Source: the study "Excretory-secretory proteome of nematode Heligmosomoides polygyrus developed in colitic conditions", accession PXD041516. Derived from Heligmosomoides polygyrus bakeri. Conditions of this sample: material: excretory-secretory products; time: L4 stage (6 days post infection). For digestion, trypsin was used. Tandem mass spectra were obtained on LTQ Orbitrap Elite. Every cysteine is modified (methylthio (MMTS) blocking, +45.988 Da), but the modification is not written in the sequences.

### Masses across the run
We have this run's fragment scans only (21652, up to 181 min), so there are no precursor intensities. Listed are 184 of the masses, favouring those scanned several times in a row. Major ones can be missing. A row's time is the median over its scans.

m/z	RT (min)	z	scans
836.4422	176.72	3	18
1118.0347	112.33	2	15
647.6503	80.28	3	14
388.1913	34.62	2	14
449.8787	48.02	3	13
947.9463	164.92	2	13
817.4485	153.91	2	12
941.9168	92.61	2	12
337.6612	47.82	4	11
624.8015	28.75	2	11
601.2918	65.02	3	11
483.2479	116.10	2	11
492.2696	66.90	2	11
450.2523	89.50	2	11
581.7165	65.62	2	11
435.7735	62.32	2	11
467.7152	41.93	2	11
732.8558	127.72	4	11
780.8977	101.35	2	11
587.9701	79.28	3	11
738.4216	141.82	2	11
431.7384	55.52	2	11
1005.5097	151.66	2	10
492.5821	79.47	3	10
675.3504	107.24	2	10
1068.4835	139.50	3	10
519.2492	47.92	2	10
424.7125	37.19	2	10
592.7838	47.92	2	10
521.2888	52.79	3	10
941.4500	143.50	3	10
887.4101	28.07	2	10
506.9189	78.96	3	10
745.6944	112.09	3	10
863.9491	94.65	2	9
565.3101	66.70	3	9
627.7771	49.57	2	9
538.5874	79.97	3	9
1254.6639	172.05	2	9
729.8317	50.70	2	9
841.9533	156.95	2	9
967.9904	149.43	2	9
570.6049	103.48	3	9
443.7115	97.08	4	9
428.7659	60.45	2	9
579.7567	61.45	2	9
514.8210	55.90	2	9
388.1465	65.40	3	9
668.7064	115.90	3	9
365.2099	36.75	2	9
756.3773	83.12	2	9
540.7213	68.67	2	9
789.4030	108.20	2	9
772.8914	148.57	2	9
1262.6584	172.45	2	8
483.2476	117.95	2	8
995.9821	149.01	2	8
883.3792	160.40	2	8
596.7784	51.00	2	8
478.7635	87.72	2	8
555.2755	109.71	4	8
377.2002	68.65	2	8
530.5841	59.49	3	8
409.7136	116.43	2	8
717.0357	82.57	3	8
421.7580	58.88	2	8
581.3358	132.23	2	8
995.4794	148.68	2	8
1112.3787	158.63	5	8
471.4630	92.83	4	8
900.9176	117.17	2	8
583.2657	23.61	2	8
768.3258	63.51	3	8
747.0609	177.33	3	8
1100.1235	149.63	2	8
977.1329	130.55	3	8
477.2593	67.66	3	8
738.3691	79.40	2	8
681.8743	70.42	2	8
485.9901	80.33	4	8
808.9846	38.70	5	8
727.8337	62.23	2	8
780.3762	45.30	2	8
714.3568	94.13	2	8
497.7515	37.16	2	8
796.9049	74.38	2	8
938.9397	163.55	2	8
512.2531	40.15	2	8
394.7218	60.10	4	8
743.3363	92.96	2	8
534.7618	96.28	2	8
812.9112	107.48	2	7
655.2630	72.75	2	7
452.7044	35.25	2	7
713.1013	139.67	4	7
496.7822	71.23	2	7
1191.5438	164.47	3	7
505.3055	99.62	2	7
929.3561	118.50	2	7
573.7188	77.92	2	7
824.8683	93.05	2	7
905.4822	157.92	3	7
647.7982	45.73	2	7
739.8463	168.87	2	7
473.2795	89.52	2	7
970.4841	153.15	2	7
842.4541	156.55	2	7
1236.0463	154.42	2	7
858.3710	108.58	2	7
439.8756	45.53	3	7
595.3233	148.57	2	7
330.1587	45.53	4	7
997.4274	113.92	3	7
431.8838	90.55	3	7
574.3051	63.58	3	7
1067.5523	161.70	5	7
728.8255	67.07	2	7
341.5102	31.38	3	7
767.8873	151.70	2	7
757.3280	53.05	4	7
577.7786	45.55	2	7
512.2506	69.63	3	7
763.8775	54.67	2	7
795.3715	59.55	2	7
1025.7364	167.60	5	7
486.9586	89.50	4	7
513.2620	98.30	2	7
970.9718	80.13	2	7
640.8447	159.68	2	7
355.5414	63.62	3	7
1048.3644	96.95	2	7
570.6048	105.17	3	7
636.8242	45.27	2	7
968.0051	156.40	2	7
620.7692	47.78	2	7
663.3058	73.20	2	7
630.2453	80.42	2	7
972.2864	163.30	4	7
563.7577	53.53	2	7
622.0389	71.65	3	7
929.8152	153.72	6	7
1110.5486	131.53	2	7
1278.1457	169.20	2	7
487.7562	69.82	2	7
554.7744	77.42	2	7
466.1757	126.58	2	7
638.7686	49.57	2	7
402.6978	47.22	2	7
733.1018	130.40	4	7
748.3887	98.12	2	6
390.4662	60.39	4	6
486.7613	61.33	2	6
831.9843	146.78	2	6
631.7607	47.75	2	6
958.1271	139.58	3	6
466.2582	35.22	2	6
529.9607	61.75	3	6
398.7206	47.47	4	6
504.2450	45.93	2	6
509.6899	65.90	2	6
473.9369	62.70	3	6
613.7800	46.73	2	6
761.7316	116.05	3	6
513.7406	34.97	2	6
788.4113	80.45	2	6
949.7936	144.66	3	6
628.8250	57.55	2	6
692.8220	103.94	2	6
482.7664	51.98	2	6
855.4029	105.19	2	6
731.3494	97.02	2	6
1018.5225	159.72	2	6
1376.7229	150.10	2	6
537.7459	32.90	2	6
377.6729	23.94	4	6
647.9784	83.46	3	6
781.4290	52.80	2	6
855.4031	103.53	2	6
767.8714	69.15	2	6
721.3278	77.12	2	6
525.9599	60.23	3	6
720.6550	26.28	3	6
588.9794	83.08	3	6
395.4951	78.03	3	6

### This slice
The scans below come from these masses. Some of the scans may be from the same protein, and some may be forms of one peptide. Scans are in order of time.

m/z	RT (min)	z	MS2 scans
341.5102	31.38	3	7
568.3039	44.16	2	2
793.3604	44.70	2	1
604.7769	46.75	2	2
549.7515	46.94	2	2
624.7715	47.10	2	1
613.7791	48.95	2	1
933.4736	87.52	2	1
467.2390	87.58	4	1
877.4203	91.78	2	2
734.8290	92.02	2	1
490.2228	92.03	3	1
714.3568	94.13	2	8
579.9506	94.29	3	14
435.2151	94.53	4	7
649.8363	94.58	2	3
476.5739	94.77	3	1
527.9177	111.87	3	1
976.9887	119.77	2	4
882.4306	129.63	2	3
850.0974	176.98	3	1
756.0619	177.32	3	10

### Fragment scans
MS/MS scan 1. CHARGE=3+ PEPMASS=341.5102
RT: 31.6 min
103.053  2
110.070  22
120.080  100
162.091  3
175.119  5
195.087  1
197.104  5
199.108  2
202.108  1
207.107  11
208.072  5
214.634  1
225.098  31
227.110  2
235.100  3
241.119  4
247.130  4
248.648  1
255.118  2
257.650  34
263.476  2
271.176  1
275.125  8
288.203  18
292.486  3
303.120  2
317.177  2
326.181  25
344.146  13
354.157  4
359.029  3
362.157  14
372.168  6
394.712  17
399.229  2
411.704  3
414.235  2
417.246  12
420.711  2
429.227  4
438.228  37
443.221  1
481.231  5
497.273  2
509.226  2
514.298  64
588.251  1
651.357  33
First choice: FSHHPELR (high)
Protein: GLOBIN domain-containing protein (HPBE_LOCUS3712, A0A183FC19)
Peak assignments:
110.070,imm. H
120.080,imm. F
175.119,y1
197.104,internal SH-CO
225.098,internal SH
247.130,internal HH-CO
248.648,y4-H2O++
255.118,b4++
257.650,y4++
263.476,y6+++
271.176,y2-NH3
275.125,internal HH
288.203,y2
292.486,y7+++
317.177,y5-H2O++
326.181,y5++
344.146,internal SHH-H2O
354.157,b3-H2O
362.157,internal SHH
372.168,b3
394.712,y6++
417.246,y3
429.227,y7-H2O++
438.228,y7++
481.231,a4
497.273,y4-NH3
509.226,b4
514.298,y4
651.357,y5

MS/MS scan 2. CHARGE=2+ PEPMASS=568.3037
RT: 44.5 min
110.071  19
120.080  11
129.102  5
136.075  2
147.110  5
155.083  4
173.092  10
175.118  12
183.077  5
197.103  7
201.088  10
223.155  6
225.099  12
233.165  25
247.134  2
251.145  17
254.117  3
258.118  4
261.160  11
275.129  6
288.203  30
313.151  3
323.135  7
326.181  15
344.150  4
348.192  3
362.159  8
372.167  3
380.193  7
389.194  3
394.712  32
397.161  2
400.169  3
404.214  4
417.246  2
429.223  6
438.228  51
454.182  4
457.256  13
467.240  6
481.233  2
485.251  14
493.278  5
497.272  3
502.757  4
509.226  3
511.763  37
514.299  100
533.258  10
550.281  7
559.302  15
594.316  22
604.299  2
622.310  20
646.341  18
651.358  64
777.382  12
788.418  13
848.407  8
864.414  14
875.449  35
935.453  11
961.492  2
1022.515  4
Compared with scan 1, the neutral mass is about 113.08 Da heavier. The peaks in common include scan 1's y1, y2, y3, y4, y5, y5++, y6++ and y7++. Shifted by that mass: that scan's b3 to 485.251 (b4 here), b4 to 622.310 (b5 here).
First choice: LFSHHPELR (high)
Protein: GLOBIN domain-containing protein (HPBE_LOCUS3712, A0A183FC19)
Peak assignments:
110.071,imm. H
120.080,imm. F
175.118,y1
197.103,internal SH-CO
225.099,internal SH
233.165,a2
261.160,b2
288.203,y2
326.181,y5++
348.192,b3
362.159,internal SHH
372.167,internal FSH
394.712,y6++
417.246,y3
429.223,y7-H2O++
438.228,y7++
457.256,a4
467.240,b4-H2O
485.251,b4
497.272,y4-NH3
502.757,y8-H2O++
509.226,internal FSHH
511.763,y8++
514.299,y4
559.302,p-H2O++
594.316,a5
604.299,b5-H2O
622.310,b5
651.358,y5
788.418,y6
848.407,b7
875.449,y7
961.492,b8
1022.515,y8

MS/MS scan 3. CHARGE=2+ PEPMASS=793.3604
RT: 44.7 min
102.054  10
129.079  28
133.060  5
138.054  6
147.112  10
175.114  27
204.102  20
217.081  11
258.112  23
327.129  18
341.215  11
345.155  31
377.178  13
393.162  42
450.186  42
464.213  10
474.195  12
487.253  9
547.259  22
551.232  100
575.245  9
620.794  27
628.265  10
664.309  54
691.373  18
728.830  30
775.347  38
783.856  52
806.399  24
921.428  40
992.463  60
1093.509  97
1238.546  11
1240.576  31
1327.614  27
First choice: GAESFTADDVSKSDR picked at isotope +1 (high)
Protein: GLOBIN domain-containing protein (HPBE_LOCUS3712, A0A183FC19)
Peak assignments:
102.054,imm. E
217.081,internal ES
258.112,b3
327.129,b4-H2O
377.178,y3
474.195,b5-H2O
547.259,y10++
575.245,b6-H2O
620.794,y11++
664.309,y12++
691.373,y6
728.830,y13++
783.856,p-H2O++
806.399,y7
921.428,y8
992.463,y9
1093.509,y10
1240.576,y11
1327.614,y12

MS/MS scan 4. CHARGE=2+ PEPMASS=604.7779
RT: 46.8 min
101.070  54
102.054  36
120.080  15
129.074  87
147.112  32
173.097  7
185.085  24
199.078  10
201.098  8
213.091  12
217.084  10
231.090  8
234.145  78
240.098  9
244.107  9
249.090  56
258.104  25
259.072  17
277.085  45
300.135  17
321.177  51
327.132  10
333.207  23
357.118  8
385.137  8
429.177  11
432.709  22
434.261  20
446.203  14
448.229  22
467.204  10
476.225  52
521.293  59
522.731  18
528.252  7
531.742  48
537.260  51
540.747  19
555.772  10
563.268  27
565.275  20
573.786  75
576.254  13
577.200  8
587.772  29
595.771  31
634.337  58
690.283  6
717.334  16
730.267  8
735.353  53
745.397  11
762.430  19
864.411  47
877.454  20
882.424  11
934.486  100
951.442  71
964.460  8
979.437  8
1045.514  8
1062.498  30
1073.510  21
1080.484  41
First choice: GAESFT[Dehydrated]ADDVSK (medium) / GAES[Dehydrated]FTADDVSK (very low)
The site of the modification is ambiguous.
Protein: GLOBIN domain-containing protein (HPBE_LOCUS3712, A0A183FC19), if the peptide is right
Peak assignments (best match):
101.070,a2
102.054,imm. E
120.080,imm. F
147.112,y1
234.145,y2
240.098,b3-H2O
327.132,b4-H2O
385.137,internal T[Dehydrated]ADD
432.709,y8++
476.225,y9++
531.742,y10-H2O++
540.747,y10++
563.268,y5
595.771,p-H2O++
717.334,y7
864.411,y8
951.442,y9
1080.484,y10

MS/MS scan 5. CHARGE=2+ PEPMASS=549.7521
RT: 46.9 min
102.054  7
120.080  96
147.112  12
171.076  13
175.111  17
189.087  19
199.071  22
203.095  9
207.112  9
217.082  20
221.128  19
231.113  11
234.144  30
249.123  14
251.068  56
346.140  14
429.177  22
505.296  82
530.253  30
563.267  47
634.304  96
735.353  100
First choice: ESFTADDVSK (high)
Protein: GLOBIN domain-containing protein (HPBE_LOCUS3712, A0A183FC19)
Peak assignments:
102.054,a1
120.080,imm. F
147.112,y1
189.087,a2
199.071,b2-H2O
217.082,b2
221.128,internal FT-CO
231.113,internal FT-H2O
234.144,y2
249.123,internal FT
346.140,b3-H2O
563.267,y5
634.304,y6
735.353,y7

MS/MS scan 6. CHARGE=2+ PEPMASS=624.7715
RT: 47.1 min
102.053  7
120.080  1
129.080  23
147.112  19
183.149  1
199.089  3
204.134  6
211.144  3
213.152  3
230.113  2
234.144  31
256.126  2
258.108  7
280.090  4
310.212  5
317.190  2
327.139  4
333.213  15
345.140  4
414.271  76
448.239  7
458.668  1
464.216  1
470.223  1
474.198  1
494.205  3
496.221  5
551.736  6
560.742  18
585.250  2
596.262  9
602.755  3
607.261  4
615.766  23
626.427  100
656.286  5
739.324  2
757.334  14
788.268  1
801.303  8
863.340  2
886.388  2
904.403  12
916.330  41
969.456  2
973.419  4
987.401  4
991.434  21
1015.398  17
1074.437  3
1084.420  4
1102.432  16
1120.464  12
First choice: GAESFTADDVSK plus a sodium ion in place of a proton (+21.982 Da), site not determined (fairly high)
Protein: GLOBIN domain-containing protein (HPBE_LOCUS3712, A0A183FC19)
Peak assignments:
120.080,imm. F
147.112,y1
230.113,a3
234.144,y2
258.108,b3
333.213,y3
345.140,b4
448.239,y4
474.198,b5-H2O
496.221,y9++
551.736,y10-H2O++
560.742,y10++
585.250,y5
596.262,y11++
615.766,p-H2O++
656.286,y6
739.324,y7-H2O
757.334,y7
801.303,b8
886.388,y8-H2O
904.403,y8
916.330,b9
973.419,y9-H2O
987.401,a10
991.434,y9
1015.398,b10
1074.437,a11
1084.420,b11-H2O
1102.432,b11

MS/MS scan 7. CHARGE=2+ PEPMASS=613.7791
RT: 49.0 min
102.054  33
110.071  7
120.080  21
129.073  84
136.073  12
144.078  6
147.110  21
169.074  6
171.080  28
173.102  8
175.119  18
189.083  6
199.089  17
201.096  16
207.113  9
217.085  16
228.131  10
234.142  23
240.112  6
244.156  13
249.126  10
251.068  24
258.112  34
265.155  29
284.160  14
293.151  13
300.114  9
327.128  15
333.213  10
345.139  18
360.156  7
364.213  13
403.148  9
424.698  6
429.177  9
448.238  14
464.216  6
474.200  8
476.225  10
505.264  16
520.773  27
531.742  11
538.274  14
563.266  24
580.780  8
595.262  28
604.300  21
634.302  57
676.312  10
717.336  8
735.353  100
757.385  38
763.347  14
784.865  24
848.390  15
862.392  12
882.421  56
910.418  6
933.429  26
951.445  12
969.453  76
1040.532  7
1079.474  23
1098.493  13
Compared with scan 6, the neutral mass is about 21.98 Da lighter. Recurring here: scan 6's b3, b4, y2, y3 and y4. Shifted by that mass: that scan's y5 to 563.266, y6 to 634.302, y7 to 735.353, y8 to 882.421, y9 to 969.453.
First choice: GAESFTADDVSK (high)
Protein: GLOBIN domain-containing protein (HPBE_LOCUS3712, A0A183FC19)
Peak assignments:
102.054,imm. E
120.080,imm. F
234.142,y2
258.112,b3
327.128,b4-H2O
333.213,y3
345.139,b4
403.148,internal TADD
448.238,y4
474.200,b5-H2O
476.225,y9-H2O++
563.266,y5
634.302,y6
717.336,y7-H2O
735.353,y7
882.421,y8
951.445,y9-H2O
969.453,y9
1098.493,y10

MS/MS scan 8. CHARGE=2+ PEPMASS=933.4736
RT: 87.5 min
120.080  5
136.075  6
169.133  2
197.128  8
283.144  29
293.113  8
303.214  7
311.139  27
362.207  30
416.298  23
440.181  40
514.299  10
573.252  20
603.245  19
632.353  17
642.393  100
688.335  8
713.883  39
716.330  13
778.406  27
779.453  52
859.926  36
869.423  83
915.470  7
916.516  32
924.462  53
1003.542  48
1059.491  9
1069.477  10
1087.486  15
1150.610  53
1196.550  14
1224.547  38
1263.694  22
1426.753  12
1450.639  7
First choice: FYEYLFSHHPELRK (high)
Protein: GLOBIN domain-containing protein (HPBE_LOCUS3712, A0A183FC19)
Peak assignments:
120.080,imm. F
136.075,imm. Y
283.144,a2
293.113,internal YE
303.214,y2
311.139,b2
416.298,y3
440.181,b3
603.245,b4
632.353,y10++
642.393,y5
688.335,a5
713.883,y11++
716.330,b5
778.406,y12++
779.453,y6
916.516,y7
924.462,p-H2O++
1003.542,y8
1059.491,a8
1069.477,b8-H2O
1087.486,b8
1150.610,y9
1196.550,a9
1224.547,b9
1263.694,y10
1426.753,y11
1450.639,b11

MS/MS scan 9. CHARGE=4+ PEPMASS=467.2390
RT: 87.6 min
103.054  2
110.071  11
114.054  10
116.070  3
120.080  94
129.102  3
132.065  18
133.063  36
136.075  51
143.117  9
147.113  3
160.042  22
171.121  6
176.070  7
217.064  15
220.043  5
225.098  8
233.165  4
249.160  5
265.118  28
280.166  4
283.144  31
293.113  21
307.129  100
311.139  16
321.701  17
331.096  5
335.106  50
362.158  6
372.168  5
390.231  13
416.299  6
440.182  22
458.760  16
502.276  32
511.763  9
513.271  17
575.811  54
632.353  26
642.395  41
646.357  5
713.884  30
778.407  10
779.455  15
Same neutral mass as scan 8, in a different charge state and at about the same time. Shared peaks include scan 8's b2, b3, y3, y5, y6, y10++, y11++ and y12++.
First choice: FYEYLFSHHPELRK (high)
Protein: GLOBIN domain-containing protein (HPBE_LOCUS3712, A0A183FC19)
Peak assignments:
110.071,imm. H
120.080,imm. F
129.102,y1-H2O
136.075,imm. Y
147.113,y1
225.098,internal SH
265.118,internal YE-CO
283.144,a2
293.113,internal YE
311.139,b2
321.701,y5++
362.158,internal SHH
372.168,internal FSH
390.231,y6++
416.299,y3
440.182,b3
458.760,y7++
502.276,y8++
575.811,y9++
632.353,y10++
642.395,y5
713.884,y11++
778.407,y12++
779.455,y6

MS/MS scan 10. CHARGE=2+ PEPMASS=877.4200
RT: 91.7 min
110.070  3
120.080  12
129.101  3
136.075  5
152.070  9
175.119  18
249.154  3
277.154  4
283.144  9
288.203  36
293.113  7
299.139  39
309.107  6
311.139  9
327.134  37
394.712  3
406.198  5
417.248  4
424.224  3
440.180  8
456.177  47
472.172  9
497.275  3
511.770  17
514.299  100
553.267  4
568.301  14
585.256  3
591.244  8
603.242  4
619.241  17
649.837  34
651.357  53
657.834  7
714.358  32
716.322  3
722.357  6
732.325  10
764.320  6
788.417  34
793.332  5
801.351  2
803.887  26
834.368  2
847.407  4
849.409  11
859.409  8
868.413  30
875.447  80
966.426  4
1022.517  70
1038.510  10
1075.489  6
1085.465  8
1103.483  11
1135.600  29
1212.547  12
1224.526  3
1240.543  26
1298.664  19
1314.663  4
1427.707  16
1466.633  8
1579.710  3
First choice: not identified

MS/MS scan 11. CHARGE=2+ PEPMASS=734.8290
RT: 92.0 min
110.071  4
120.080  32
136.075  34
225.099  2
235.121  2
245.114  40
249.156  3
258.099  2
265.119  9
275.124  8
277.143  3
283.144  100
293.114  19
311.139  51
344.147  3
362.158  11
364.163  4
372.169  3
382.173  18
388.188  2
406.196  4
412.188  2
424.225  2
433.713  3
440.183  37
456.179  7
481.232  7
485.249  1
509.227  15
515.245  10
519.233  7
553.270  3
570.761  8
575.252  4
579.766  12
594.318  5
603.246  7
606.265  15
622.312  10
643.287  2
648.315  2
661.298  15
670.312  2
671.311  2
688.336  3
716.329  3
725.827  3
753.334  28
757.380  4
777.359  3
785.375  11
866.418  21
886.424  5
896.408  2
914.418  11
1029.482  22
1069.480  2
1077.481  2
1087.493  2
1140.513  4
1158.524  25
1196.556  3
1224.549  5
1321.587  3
Relative to scan 9, this peptide measures about 397.28 Da lighter. The peaks in common include that scan's b2 and b3. Moved by the same mass, divided by the ion's charge: scan 9's y5 to 245.114 (y2 here), y6 to 382.173 (y3 here), y10++ to 433.713 (y7++ here), y11++ to 515.245 (y8++ here), y12++ to 579.766 (y9++ here).
First choice: FYEYLFSHHPE (high)
Protein: GLOBIN domain-containing protein (HPBE_LOCUS3712, A0A183FC19)
Peak assignments:
110.071,imm. H
120.080,imm. F
136.075,imm. Y
225.099,internal SH
235.121,internal HP
245.114,y2
265.119,internal YE-CO
275.124,internal HH
283.144,a2
293.114,internal YE
311.139,b2
344.147,internal SHH-H2O
362.158,internal SHH
364.163,y3-H2O
372.169,internal FSH
382.173,y3
388.188,internal EYL-H2O
406.196,internal EYL
412.188,a3
424.225,internal YLF
433.713,y7++
440.183,b3
456.179,internal YEY
485.249,internal LFSH
509.227,internal FSHH
515.245,y8++
519.233,y4
553.270,internal EYLF
570.761,y9-H2O++
575.252,a4
579.766,y9++
603.246,b4
606.265,y5
688.336,a5
716.329,b5
725.827,p-H2O++
753.334,y6
866.418,y7
1029.482,y8
1069.480,b8-H2O
1087.493,b8
1140.513,y9-H2O
1158.524,y9
1196.556,a9
1224.549,b9

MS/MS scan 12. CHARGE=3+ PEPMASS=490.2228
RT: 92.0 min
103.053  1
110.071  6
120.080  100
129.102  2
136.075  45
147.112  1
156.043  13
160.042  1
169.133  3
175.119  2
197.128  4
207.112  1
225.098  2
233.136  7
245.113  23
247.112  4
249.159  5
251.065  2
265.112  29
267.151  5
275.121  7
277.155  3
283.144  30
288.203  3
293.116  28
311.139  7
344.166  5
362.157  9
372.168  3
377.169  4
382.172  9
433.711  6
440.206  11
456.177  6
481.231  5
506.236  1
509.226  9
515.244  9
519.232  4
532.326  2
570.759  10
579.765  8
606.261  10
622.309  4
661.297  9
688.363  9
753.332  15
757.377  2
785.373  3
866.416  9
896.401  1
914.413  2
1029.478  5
The same neutral mass as scan 11, at another charge and at about the same time. Shared peaks include scan 11's y4, y5, y6, y7, y7++, y8, y8++ and y9++.
First choice: FYEYLFSHHPE (high)
Protein: GLOBIN domain-containing protein (HPBE_LOCUS3712, A0A183FC19)
Peak assignments:
110.071,imm. H
120.080,imm. F
136.075,imm. Y
225.098,internal SH
245.113,y2
249.159,internal YL-CO
277.155,internal YL
283.144,a2
311.139,b2
362.157,internal SHH
372.168,internal FSH
377.169,y6++
382.172,y3
433.711,y7++
456.177,internal YEY
506.236,y8-H2O++
509.226,internal FSHH
515.244,y8++
519.232,y4
570.759,y9-H2O++
579.765,y9++
606.261,y5
661.297,b10++
753.332,y6
866.416,y7
1029.478,y8

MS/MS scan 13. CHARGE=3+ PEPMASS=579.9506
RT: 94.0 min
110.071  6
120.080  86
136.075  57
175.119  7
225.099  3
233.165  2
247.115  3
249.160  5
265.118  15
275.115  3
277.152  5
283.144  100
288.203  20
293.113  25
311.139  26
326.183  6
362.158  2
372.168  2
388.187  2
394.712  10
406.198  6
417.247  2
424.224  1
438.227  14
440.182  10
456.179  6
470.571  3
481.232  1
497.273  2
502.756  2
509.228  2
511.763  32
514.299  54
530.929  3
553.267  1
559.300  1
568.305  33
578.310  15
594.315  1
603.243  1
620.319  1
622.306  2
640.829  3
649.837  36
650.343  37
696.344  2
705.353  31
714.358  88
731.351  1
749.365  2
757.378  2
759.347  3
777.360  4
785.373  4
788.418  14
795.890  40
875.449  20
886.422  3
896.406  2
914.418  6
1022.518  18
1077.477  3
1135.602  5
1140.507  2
Against scan 9, the neutral mass is about 128.10 Da lighter. Recurring here: that scan's b2 and b3. Shifted by that mass, divided by the ion's charge: that scan's y3 to 288.203 (y2 here), y5 to 514.299 (y4 here), y6++ to 326.183 (y5++ here), y7++ to 394.712 (y6++ here), y8++ to 438.227 (y7++ here).
First choice: FYEYLFSHHPELR (high)
Protein: GLOBIN domain-containing protein (HPBE_LOCUS3712, A0A183FC19)
Peak assignments:
110.071,imm. H
120.080,imm. F
136.075,imm. Y
175.119,y1
225.099,internal SH
249.160,internal YL-CO
265.118,internal YE-CO
277.152,internal YL
283.144,a2
288.203,y2
293.113,internal YE
311.139,b2
326.183,y5++
362.158,internal SHH
372.168,internal FSH
388.187,internal EYL-H2O
394.712,y6++
406.198,internal EYL
417.247,y3
424.224,internal YLF
438.227,y7++
440.182,b3
456.179,internal YEY
497.273,y4-NH3
502.756,y8-H2O++
509.228,internal FSHH
511.763,y8++
514.299,y4
530.929,y12+++
553.267,internal EYLF
559.300,y9-H2O++
568.305,y9++
603.243,b4
640.829,y10-H2O++
649.837,y10++
650.343,y10++ isotope
705.353,y11-H2O++
714.358,y11++
788.418,y6
795.890,y12++
875.449,y7
1022.518,y8
1135.602,y9

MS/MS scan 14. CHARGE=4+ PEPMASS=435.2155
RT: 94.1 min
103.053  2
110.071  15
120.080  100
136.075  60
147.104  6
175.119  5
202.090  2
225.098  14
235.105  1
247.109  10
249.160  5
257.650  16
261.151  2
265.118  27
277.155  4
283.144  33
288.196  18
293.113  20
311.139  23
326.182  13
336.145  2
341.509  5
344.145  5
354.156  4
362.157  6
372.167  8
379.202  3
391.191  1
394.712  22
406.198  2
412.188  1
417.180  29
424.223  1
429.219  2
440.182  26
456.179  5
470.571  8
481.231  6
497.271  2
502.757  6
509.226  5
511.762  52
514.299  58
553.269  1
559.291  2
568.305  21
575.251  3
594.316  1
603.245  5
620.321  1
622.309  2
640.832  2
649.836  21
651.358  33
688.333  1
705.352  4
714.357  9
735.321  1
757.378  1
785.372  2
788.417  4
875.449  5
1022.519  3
The same neutral mass as scan 13, at another charge and at about the same time. Shared peaks include that scan's y6, y6++, y7, y8, y8++, y9++, y10++ and y11++.
First choice: FYEYLFSHHPELR (high)
Protein: GLOBIN domain-containing protein (HPBE_LOCUS3712, A0A183FC19)
Peak assignments:
110.071,imm. H
120.080,imm. F
136.075,imm. Y
175.119,y1
225.098,internal SH
249.160,internal YL-CO
257.650,y4++
265.118,internal YE-CO
277.155,internal YL
283.144,a2
293.113,internal YE
311.139,b2
326.182,y5++
341.509,y8+++
344.145,internal SHH-H2O
354.156,internal FSH-H2O
362.157,internal SHH
372.167,internal FSH
379.202,y9+++
394.712,y6++
406.198,internal EYL
412.188,a3
424.223,internal YLF
429.219,y7-H2O++
440.182,b3
456.179,internal YEY
497.271,y4-NH3
502.757,y8-H2O++
509.226,internal FSHH
511.762,y8++
514.299,y4
553.269,internal EYLF
568.305,y9++
575.251,a4
603.245,b4
640.832,y10-H2O++
649.836,y10++
651.358,y5
705.352,y11-H2O++
714.357,y11++
788.417,y6
875.449,y7
1022.519,y8

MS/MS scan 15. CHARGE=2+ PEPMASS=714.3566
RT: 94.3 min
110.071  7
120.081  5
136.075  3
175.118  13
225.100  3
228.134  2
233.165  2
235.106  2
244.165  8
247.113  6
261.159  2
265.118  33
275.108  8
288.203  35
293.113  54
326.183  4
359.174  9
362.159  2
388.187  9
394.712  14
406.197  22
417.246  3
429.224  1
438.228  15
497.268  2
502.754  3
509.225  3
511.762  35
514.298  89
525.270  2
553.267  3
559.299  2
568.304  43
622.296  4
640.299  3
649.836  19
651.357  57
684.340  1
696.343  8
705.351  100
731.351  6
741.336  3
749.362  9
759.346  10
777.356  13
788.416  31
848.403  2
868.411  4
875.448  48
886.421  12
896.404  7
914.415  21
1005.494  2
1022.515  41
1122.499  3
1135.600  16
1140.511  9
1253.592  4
Compared with scan 2, the neutral mass is about 292.11 Da heavier. The peaks in common include scan 2's y5, y5++, y6, y6++, y7, y7++, y8 and y8++. Shifted by that mass: that scan's b2 to 553.267 (b4 here), b3 to 640.299 (b5 here), b4 to 777.356 (b6 here), b5 to 914.415 (b7 here), b7 to 1140.511 (b9 here).
First choice: EYLFSHHPELR (high)
Protein: GLOBIN domain-containing protein (HPBE_LOCUS3712, A0A183FC19)
Peak assignments:
110.071,imm. H
120.081,imm. F
136.075,imm. Y
175.118,y1
225.100,internal SH
233.165,internal LF-CO
235.106,internal FS
261.159,internal LF
265.118,a2
288.203,y2
293.113,b2
326.183,y5++
362.159,internal SHH
388.187,b3-H2O
394.712,y6++
406.197,b3
417.246,y3
429.224,y7-H2O++
438.228,y7++
497.268,y4-NH3
502.754,y8-H2O++
509.225,internal FSHH
511.762,y8++
514.298,y4
525.270,a4
553.267,b4
559.299,y9-H2O++
568.304,y9++
640.299,b5
649.836,y10++
651.357,y5
705.351,p-H2O++
749.362,a6
759.346,b6-H2O
777.356,b6
788.416,y6
875.448,y7
886.421,a7
896.404,b7-H2O
914.415,b7
1005.494,y8-NH3
1022.515,y8
1122.499,b9-H2O
1135.600,y9
1140.511,b9
1253.592,b10

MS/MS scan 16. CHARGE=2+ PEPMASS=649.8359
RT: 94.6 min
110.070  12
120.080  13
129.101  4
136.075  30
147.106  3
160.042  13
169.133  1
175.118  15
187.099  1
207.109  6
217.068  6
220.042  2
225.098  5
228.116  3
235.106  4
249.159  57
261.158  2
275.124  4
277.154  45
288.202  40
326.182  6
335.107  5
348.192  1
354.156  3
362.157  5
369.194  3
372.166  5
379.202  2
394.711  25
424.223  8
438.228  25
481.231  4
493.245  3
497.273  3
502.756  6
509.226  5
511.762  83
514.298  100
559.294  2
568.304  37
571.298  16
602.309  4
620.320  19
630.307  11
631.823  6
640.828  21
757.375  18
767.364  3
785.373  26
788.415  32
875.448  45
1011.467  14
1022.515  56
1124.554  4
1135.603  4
Compared with scan 15, this peptide measures about 129.04 Da lighter. Recurring here: that scan's y6, y6++, y7, y7++, y8, y8++, y9 and y9++. Moved by the same mass: scan 15's b3 to 277.154 (b2 here), b4 to 424.223 (b3 here), b7 to 785.373 (b6 here), b9 to 1011.467 (b8 here), b10 to 1124.554 (b9 here).
First choice: YLFSHHPELR (high)
Protein: GLOBIN domain-containing protein (HPBE_LOCUS3712, A0A183FC19)
Peak assignments:
110.070,imm. H
120.080,imm. F
136.075,imm. Y
175.118,y1
225.098,internal SH
235.106,internal FS
249.159,a2
261.158,internal LF
275.124,internal HH
277.154,b2
288.202,y2
326.182,y5++
348.192,internal LFS
354.156,internal FSH-H2O
362.157,internal SHH
372.166,internal FSH
394.711,y6++
424.223,b3
438.228,y7++
493.245,b4-H2O
497.273,y4-NH3
502.756,y8-H2O++
509.226,internal FSHH
511.762,y8++
514.298,y4
559.294,y9-H2O++
568.304,y9++
630.307,b5-H2O
640.828,p-H2O++
757.375,a6
767.364,b6-H2O
785.373,b6
788.415,y6
875.448,y7
1011.467,b8
1022.515,y8
1124.554,b9
1135.603,y9

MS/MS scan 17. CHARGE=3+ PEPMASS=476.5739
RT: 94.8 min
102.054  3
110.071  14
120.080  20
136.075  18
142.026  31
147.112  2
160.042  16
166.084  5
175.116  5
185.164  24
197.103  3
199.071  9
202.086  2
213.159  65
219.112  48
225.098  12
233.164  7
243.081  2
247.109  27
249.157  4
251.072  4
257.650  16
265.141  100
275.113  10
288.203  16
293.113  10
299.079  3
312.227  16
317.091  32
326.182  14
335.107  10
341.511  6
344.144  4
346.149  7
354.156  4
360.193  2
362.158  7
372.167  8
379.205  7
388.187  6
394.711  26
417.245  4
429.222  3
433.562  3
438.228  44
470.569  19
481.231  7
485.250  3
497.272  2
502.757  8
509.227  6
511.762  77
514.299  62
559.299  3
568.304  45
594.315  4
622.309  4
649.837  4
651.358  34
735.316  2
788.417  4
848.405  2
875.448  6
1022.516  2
The same neutral mass as scan 15, at another charge and at about the same time. Recurring here: scan 15's y6, y6++, y7, y7++, y8, y8++, y9++ and y10++.
First choice: EYLFSHHPELR (high)
Protein: GLOBIN domain-containing protein (HPBE_LOCUS3712, A0A183FC19)
Peak assignments:
102.054,a1
110.071,imm. H
120.080,imm. F
136.075,imm. Y
175.116,y1
197.103,internal SH-CO
225.098,internal SH
257.650,y4++
288.203,y2
293.113,b2
326.182,y5++
341.511,y8+++
344.144,internal SHH-H2O
354.156,internal FSH-H2O
362.158,internal SHH
372.167,internal FSH
379.205,y9+++
388.187,b3-H2O
394.711,y6++
417.245,y3
429.222,y7-H2O++
433.562,y10+++
438.228,y7++
470.569,p-H2O+++
485.250,internal LFSH
497.272,y4-NH3
502.757,y8-H2O++
509.227,internal FSHH
511.762,y8++
514.299,y4
559.299,y9-H2O++
568.304,y9++
649.837,y10++
651.358,y5
788.417,y6
875.448,y7
1022.516,y8

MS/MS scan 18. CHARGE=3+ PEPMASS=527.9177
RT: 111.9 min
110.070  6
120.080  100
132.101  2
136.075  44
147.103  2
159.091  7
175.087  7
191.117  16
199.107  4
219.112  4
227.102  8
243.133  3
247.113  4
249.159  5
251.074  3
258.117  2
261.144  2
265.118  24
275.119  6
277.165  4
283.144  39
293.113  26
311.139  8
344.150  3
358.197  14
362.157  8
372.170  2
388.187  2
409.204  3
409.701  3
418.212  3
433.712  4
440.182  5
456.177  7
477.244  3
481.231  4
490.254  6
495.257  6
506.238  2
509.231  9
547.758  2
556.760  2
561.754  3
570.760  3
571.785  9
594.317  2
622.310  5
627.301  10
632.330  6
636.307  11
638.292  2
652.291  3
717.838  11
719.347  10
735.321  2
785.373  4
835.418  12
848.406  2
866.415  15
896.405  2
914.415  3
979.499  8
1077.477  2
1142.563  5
Against scan 12, the neutral mass is about 113.08 Da heavier. Recurring here: that scan's b2. Shifted by that mass, divided by the ion's charge: that scan's y2 to 358.197 (y3 here), y3 to 495.257 (y4 here), y5 to 719.347 (y6 here), y6 to 866.415 (y7 here), y6++ to 433.712 (y7++ here).
First choice: FYEYLFSHHPEL (high)
Protein: GLOBIN domain-containing protein (HPBE_LOCUS3712, A0A183FC19)
Peak assignments:
110.070,imm. H
120.080,imm. F
132.101,y1
136.075,imm. Y
199.107,internal PE-CO
227.102,internal PE
243.133,y2-H2O
261.144,y2
265.118,internal YE-CO
283.144,a2
293.113,internal YE
311.139,b2
344.150,internal SHH-H2O
358.197,y3
362.157,internal SHH
372.170,internal FSH
433.712,y7++
440.182,b3
456.177,internal YEY
477.244,y4-H2O
490.254,y8++
495.257,y4
571.785,y9++
627.301,y10-H2O++
636.307,y10++
717.838,y11++
719.347,y6
848.406,y7-H2O
866.415,y7
979.499,y8
1142.563,y9

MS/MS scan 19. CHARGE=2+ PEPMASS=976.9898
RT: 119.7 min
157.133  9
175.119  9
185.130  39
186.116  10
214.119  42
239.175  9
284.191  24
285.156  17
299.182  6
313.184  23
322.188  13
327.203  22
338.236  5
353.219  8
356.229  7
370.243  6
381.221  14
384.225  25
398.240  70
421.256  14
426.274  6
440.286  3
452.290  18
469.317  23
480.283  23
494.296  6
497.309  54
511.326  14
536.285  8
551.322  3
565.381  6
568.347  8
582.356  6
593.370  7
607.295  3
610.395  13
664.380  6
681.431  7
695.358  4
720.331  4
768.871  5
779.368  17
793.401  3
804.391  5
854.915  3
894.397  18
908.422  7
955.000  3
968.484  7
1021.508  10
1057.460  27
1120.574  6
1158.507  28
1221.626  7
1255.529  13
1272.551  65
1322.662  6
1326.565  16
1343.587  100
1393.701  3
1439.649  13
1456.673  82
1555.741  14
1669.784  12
First choice: LAVNVLANTYDNEDVFR (high)
Protein: GLOBIN domain-containing protein (HPBE_LOCUS3712, A0A183FC19)
Peak assignments:
157.133,a2
175.119,y1
185.130,b2
214.119,internal VN
285.156,internal AVN
322.188,y2
327.203,internal NVL
370.243,a4
384.225,internal AVNV
398.240,b4
421.256,y3
426.274,internal VNVL
469.317,a5
480.283,b5-NH3
497.309,b5
536.285,y4
593.370,b6-NH3
610.395,b6
681.431,b7
720.331,y12-NH3++
779.368,y6
894.397,y7
968.484,p-NH3++
1057.460,y8
1158.507,y9
1255.529,y10-NH3
1272.551,y10
1326.565,y11-NH3
1343.587,y11
1439.649,y12-NH3
1456.673,y12
1555.741,y13
1669.784,y14

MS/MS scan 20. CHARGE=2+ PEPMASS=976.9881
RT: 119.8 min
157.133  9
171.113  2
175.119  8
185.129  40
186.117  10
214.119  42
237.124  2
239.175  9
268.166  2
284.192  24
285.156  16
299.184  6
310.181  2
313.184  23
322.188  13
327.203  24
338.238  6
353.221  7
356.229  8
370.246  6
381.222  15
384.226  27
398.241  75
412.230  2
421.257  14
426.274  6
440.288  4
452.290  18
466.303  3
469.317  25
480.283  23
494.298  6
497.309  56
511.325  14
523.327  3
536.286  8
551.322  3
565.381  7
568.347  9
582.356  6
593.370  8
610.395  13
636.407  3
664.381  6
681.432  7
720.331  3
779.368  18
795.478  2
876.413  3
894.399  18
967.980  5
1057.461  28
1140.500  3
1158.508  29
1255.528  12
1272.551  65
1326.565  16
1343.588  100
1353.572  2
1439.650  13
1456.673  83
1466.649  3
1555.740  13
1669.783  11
The same precursor as scan 19 and at about the same time. Shared peaks include that scan's y7, y8, y9, y10, y11, y12, y13 and y14.
First choice: LAVNVLANTYDNEDVFR (high)
Protein: GLOBIN domain-containing protein (HPBE_LOCUS3712, A0A183FC19)
Peak assignments:
157.133,a2
171.113,internal AV
175.119,y1
185.129,b2
214.119,internal VN
285.156,internal AVN
322.188,y2
327.203,internal NVL
370.246,a4
384.226,internal AVNV
398.241,b4
421.257,y3
426.274,internal VNVL
469.317,a5
480.283,b5-NH3
497.309,b5
536.286,y4
593.370,b6-NH3
610.395,b6
681.432,b7
720.331,y12-NH3++
779.368,y6
795.478,b8
876.413,y15-NH3++
894.399,y7
967.980,p-H2O++
1057.461,y8
1140.500,y9-H2O
1158.508,y9
1255.528,y10-NH3
1272.551,y10
1326.565,y11-NH3
1343.588,y11
1439.650,y12-NH3
1456.673,y12
1555.740,y13
1669.783,y14

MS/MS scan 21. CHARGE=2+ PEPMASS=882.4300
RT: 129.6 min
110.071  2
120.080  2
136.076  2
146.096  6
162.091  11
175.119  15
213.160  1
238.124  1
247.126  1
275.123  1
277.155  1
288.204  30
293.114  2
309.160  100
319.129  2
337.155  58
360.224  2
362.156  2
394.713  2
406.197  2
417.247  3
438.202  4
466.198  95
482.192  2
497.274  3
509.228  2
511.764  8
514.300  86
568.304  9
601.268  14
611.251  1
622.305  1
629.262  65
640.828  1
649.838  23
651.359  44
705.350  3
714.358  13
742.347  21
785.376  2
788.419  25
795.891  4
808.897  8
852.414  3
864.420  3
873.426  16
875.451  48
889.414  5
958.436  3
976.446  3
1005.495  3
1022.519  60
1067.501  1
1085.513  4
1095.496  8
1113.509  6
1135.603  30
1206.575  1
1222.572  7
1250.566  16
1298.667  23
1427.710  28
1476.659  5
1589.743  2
Against scan 14, this peptide measures about 26.01 Da heavier. Recurring here: that scan's y6, y6++, y7, y8, y8++, y9++, y10++ and y11++. Shifted by that mass: scan 14's b2 to 337.155, b3 to 466.198, b4 to 629.262.
First choice: [Delta:H(2)C(2)]-FYEYLFSHHPELR (fairly high)
Protein: GLOBIN domain-containing protein (HPBE_LOCUS3712, A0A183FC19)
Peak assignments:
110.071,imm. H
120.080,imm. F
136.076,imm. Y
146.096,a1
175.119,y1
275.123,internal HH
277.155,internal YL
288.204,y2
293.114,internal YE
309.160,a2
337.155,b2
362.156,internal SHH
394.713,y6++
406.197,internal EYL
417.247,y3
438.202,a3
466.198,b3
497.274,y4-NH3
509.228,internal FSHH
511.764,y8++
514.300,y4
568.304,y9++
601.268,a4
611.251,b4-H2O
629.262,b4
640.828,y10-H2O++
649.838,y10++
651.359,y5
705.350,y11-H2O++
714.358,y11++
742.347,b5
788.419,y6
795.891,y12++
873.426,p-H2O++
875.451,y7
889.414,b6
958.436,b7-H2O
976.446,b7
1005.495,y8-NH3
1022.519,y8
1085.513,a8
1095.496,b8-H2O
1113.509,b8
1135.603,y9
1222.572,a9
1250.566,b9
1298.667,y10
1427.710,y11
1476.659,b11
1589.743,b12

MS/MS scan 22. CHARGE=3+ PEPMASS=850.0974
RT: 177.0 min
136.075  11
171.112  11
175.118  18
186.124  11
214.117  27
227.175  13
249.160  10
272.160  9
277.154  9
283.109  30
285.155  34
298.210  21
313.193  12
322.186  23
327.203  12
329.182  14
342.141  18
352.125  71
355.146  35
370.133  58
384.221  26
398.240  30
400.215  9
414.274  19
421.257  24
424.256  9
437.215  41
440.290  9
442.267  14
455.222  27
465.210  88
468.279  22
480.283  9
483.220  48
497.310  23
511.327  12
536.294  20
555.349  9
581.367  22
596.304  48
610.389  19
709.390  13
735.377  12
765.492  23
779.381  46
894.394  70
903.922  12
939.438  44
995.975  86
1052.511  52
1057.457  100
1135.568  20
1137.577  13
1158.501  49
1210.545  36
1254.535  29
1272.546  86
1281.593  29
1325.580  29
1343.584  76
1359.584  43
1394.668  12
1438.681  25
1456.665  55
Relative to scan 19, the neutral mass is about 595.31 Da heavier. The peaks in common include that scan's y2, y3, y7, y8, y9, y10, y11 and y12.
First choice: [Gln->pyro-Glu]-QGNSILLAVNVLANTYDNEDVFR (high)
Protein: GLOBIN domain-containing protein (HPBE_LOCUS3712, A0A183FC19)
Peak assignments:
136.075,imm. Y
171.112,internal AV
175.118,y1
186.124,internal VN-CO
214.117,internal VN
227.175,internal IL
283.109,b3
285.155,internal AVN
298.210,internal LLA
322.186,y2
327.203,internal NVL
342.141,a4
352.125,b4-H2O
370.133,b4
384.221,internal AVNV
398.240,internal LAVN
421.257,y3
455.222,a5
465.210,b5-H2O
483.220,b5
596.304,b6
709.390,b7
894.394,y7
1057.457,y8
1158.501,y9
1254.535,y10-H2O
1272.546,y10
1325.580,y11-H2O
1343.584,y11
1438.681,y12-H2O
1456.665,y12

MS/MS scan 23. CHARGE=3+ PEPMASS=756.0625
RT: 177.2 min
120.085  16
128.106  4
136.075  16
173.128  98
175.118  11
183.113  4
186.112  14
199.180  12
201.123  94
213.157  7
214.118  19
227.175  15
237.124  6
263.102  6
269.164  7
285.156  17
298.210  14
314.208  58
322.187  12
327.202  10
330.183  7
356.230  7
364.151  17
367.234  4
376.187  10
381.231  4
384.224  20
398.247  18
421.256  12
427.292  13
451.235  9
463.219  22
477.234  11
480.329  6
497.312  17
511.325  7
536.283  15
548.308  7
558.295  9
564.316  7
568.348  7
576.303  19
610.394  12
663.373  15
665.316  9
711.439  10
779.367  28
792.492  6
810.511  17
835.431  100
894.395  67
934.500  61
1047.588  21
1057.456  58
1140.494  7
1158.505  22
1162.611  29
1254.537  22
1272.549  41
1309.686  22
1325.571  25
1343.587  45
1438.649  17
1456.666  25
Compared with scan 19, this peptide measures about 313.20 Da heavier. The peaks in common include scan 19's y4, y6, y7, y8, y9, y10, y11 and y12. Shifted by that mass: that scan's b4 to 711.439 (b7 here), b5 to 810.511 (b8 here).
First choice: SILLAVNVLANTYDNEDVFR (high)
Protein: GLOBIN domain-containing protein (HPBE_LOCUS3712, A0A183FC19)
Peak assignments:
136.075,imm. Y
173.128,a2
175.118,y1
183.113,b2-H2O
199.180,internal IL-CO
201.123,b2
214.118,internal VN
227.175,internal IL
285.156,internal AVN
298.210,internal LLA
314.208,b3
322.187,y2
327.202,internal NVL
384.224,internal AVNV
421.256,y3
427.292,b4
536.283,y4
711.439,b7
779.367,y6
792.492,b8-H2O
810.511,b8
894.395,y7
1057.456,y8
1140.494,y9-H2O
1158.505,y9
1254.537,y10-H2O
1272.549,y10
1325.571,y11-H2O
1343.587,y11
1438.649,y12-H2O
1456.666,y12

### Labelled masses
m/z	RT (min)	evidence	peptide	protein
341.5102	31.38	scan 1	FSHHPELR	GLOBIN domain-containing protein (A0A183FC19)
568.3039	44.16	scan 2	LFSHHPELR	GLOBIN domain-containing protein (A0A183FC19)
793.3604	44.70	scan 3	GAESFTADDVSKSDR picked at isotope +1	GLOBIN domain-containing protein (A0A183FC19)
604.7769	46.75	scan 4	GAESFT[Dehydrated]ADDVSK (uncertain)	GLOBIN domain-containing protein (A0A183FC19), if the peptide is right
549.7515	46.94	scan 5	ESFTADDVSK	GLOBIN domain-containing protein (A0A183FC19)
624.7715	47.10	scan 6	GAESFTADDVSK plus a sodium ion in place of a proton (+21.982 Da), site not determined	GLOBIN domain-containing protein (A0A183FC19)
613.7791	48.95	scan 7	GAESFTADDVSK	GLOBIN domain-containing protein (A0A183FC19)
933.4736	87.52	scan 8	FYEYLFSHHPELRK	GLOBIN domain-containing protein (A0A183FC19)
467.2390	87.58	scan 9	FYEYLFSHHPELRK	GLOBIN domain-containing protein (A0A183FC19)
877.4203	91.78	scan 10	not assigned	-
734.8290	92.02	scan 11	FYEYLFSHHPE	GLOBIN domain-containing protein (A0A183FC19)
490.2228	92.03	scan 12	FYEYLFSHHPE	GLOBIN domain-containing protein (A0A183FC19)
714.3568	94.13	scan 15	EYLFSHHPELR	GLOBIN domain-containing protein (A0A183FC19)
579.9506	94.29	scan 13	FYEYLFSHHPELR	GLOBIN domain-containing protein (A0A183FC19)
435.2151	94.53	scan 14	FYEYLFSHHPELR	GLOBIN domain-containing protein (A0A183FC19)
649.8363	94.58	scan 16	YLFSHHPELR	GLOBIN domain-containing protein (A0A183FC19)
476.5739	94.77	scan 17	EYLFSHHPELR	GLOBIN domain-containing protein (A0A183FC19)
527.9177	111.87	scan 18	FYEYLFSHHPEL	GLOBIN domain-containing protein (A0A183FC19)
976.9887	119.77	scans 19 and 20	LAVNVLANTYDNEDVFR	GLOBIN domain-containing protein (A0A183FC19)
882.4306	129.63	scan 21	[Delta:H(2)C(2)]-FYEYLFSHHPELR	GLOBIN domain-containing protein (A0A183FC19)
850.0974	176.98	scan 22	[Gln->pyro-Glu]-QGNSILLAVNVLANTYDNEDVFR	GLOBIN domain-containing protein (A0A183FC19)
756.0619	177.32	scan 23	SILLAVNVLANTYDNEDVFR	GLOBIN domain-containing protein (A0A183FC19)

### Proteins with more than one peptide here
- Scans 1, 2, 3, 5, 6, 7, 8, 9, 11, 12, 13, 14, 15, 16, 17, 18, 19, 20, 21, 22 and 23: 14 peptides of GLOBIN domain-containing protein (HPBE_LOCUS3712, A0A183FC19). These scans cover residues 32-45, 49-63 and 67-89 of its 158 residues. Scan 4 may belong here too.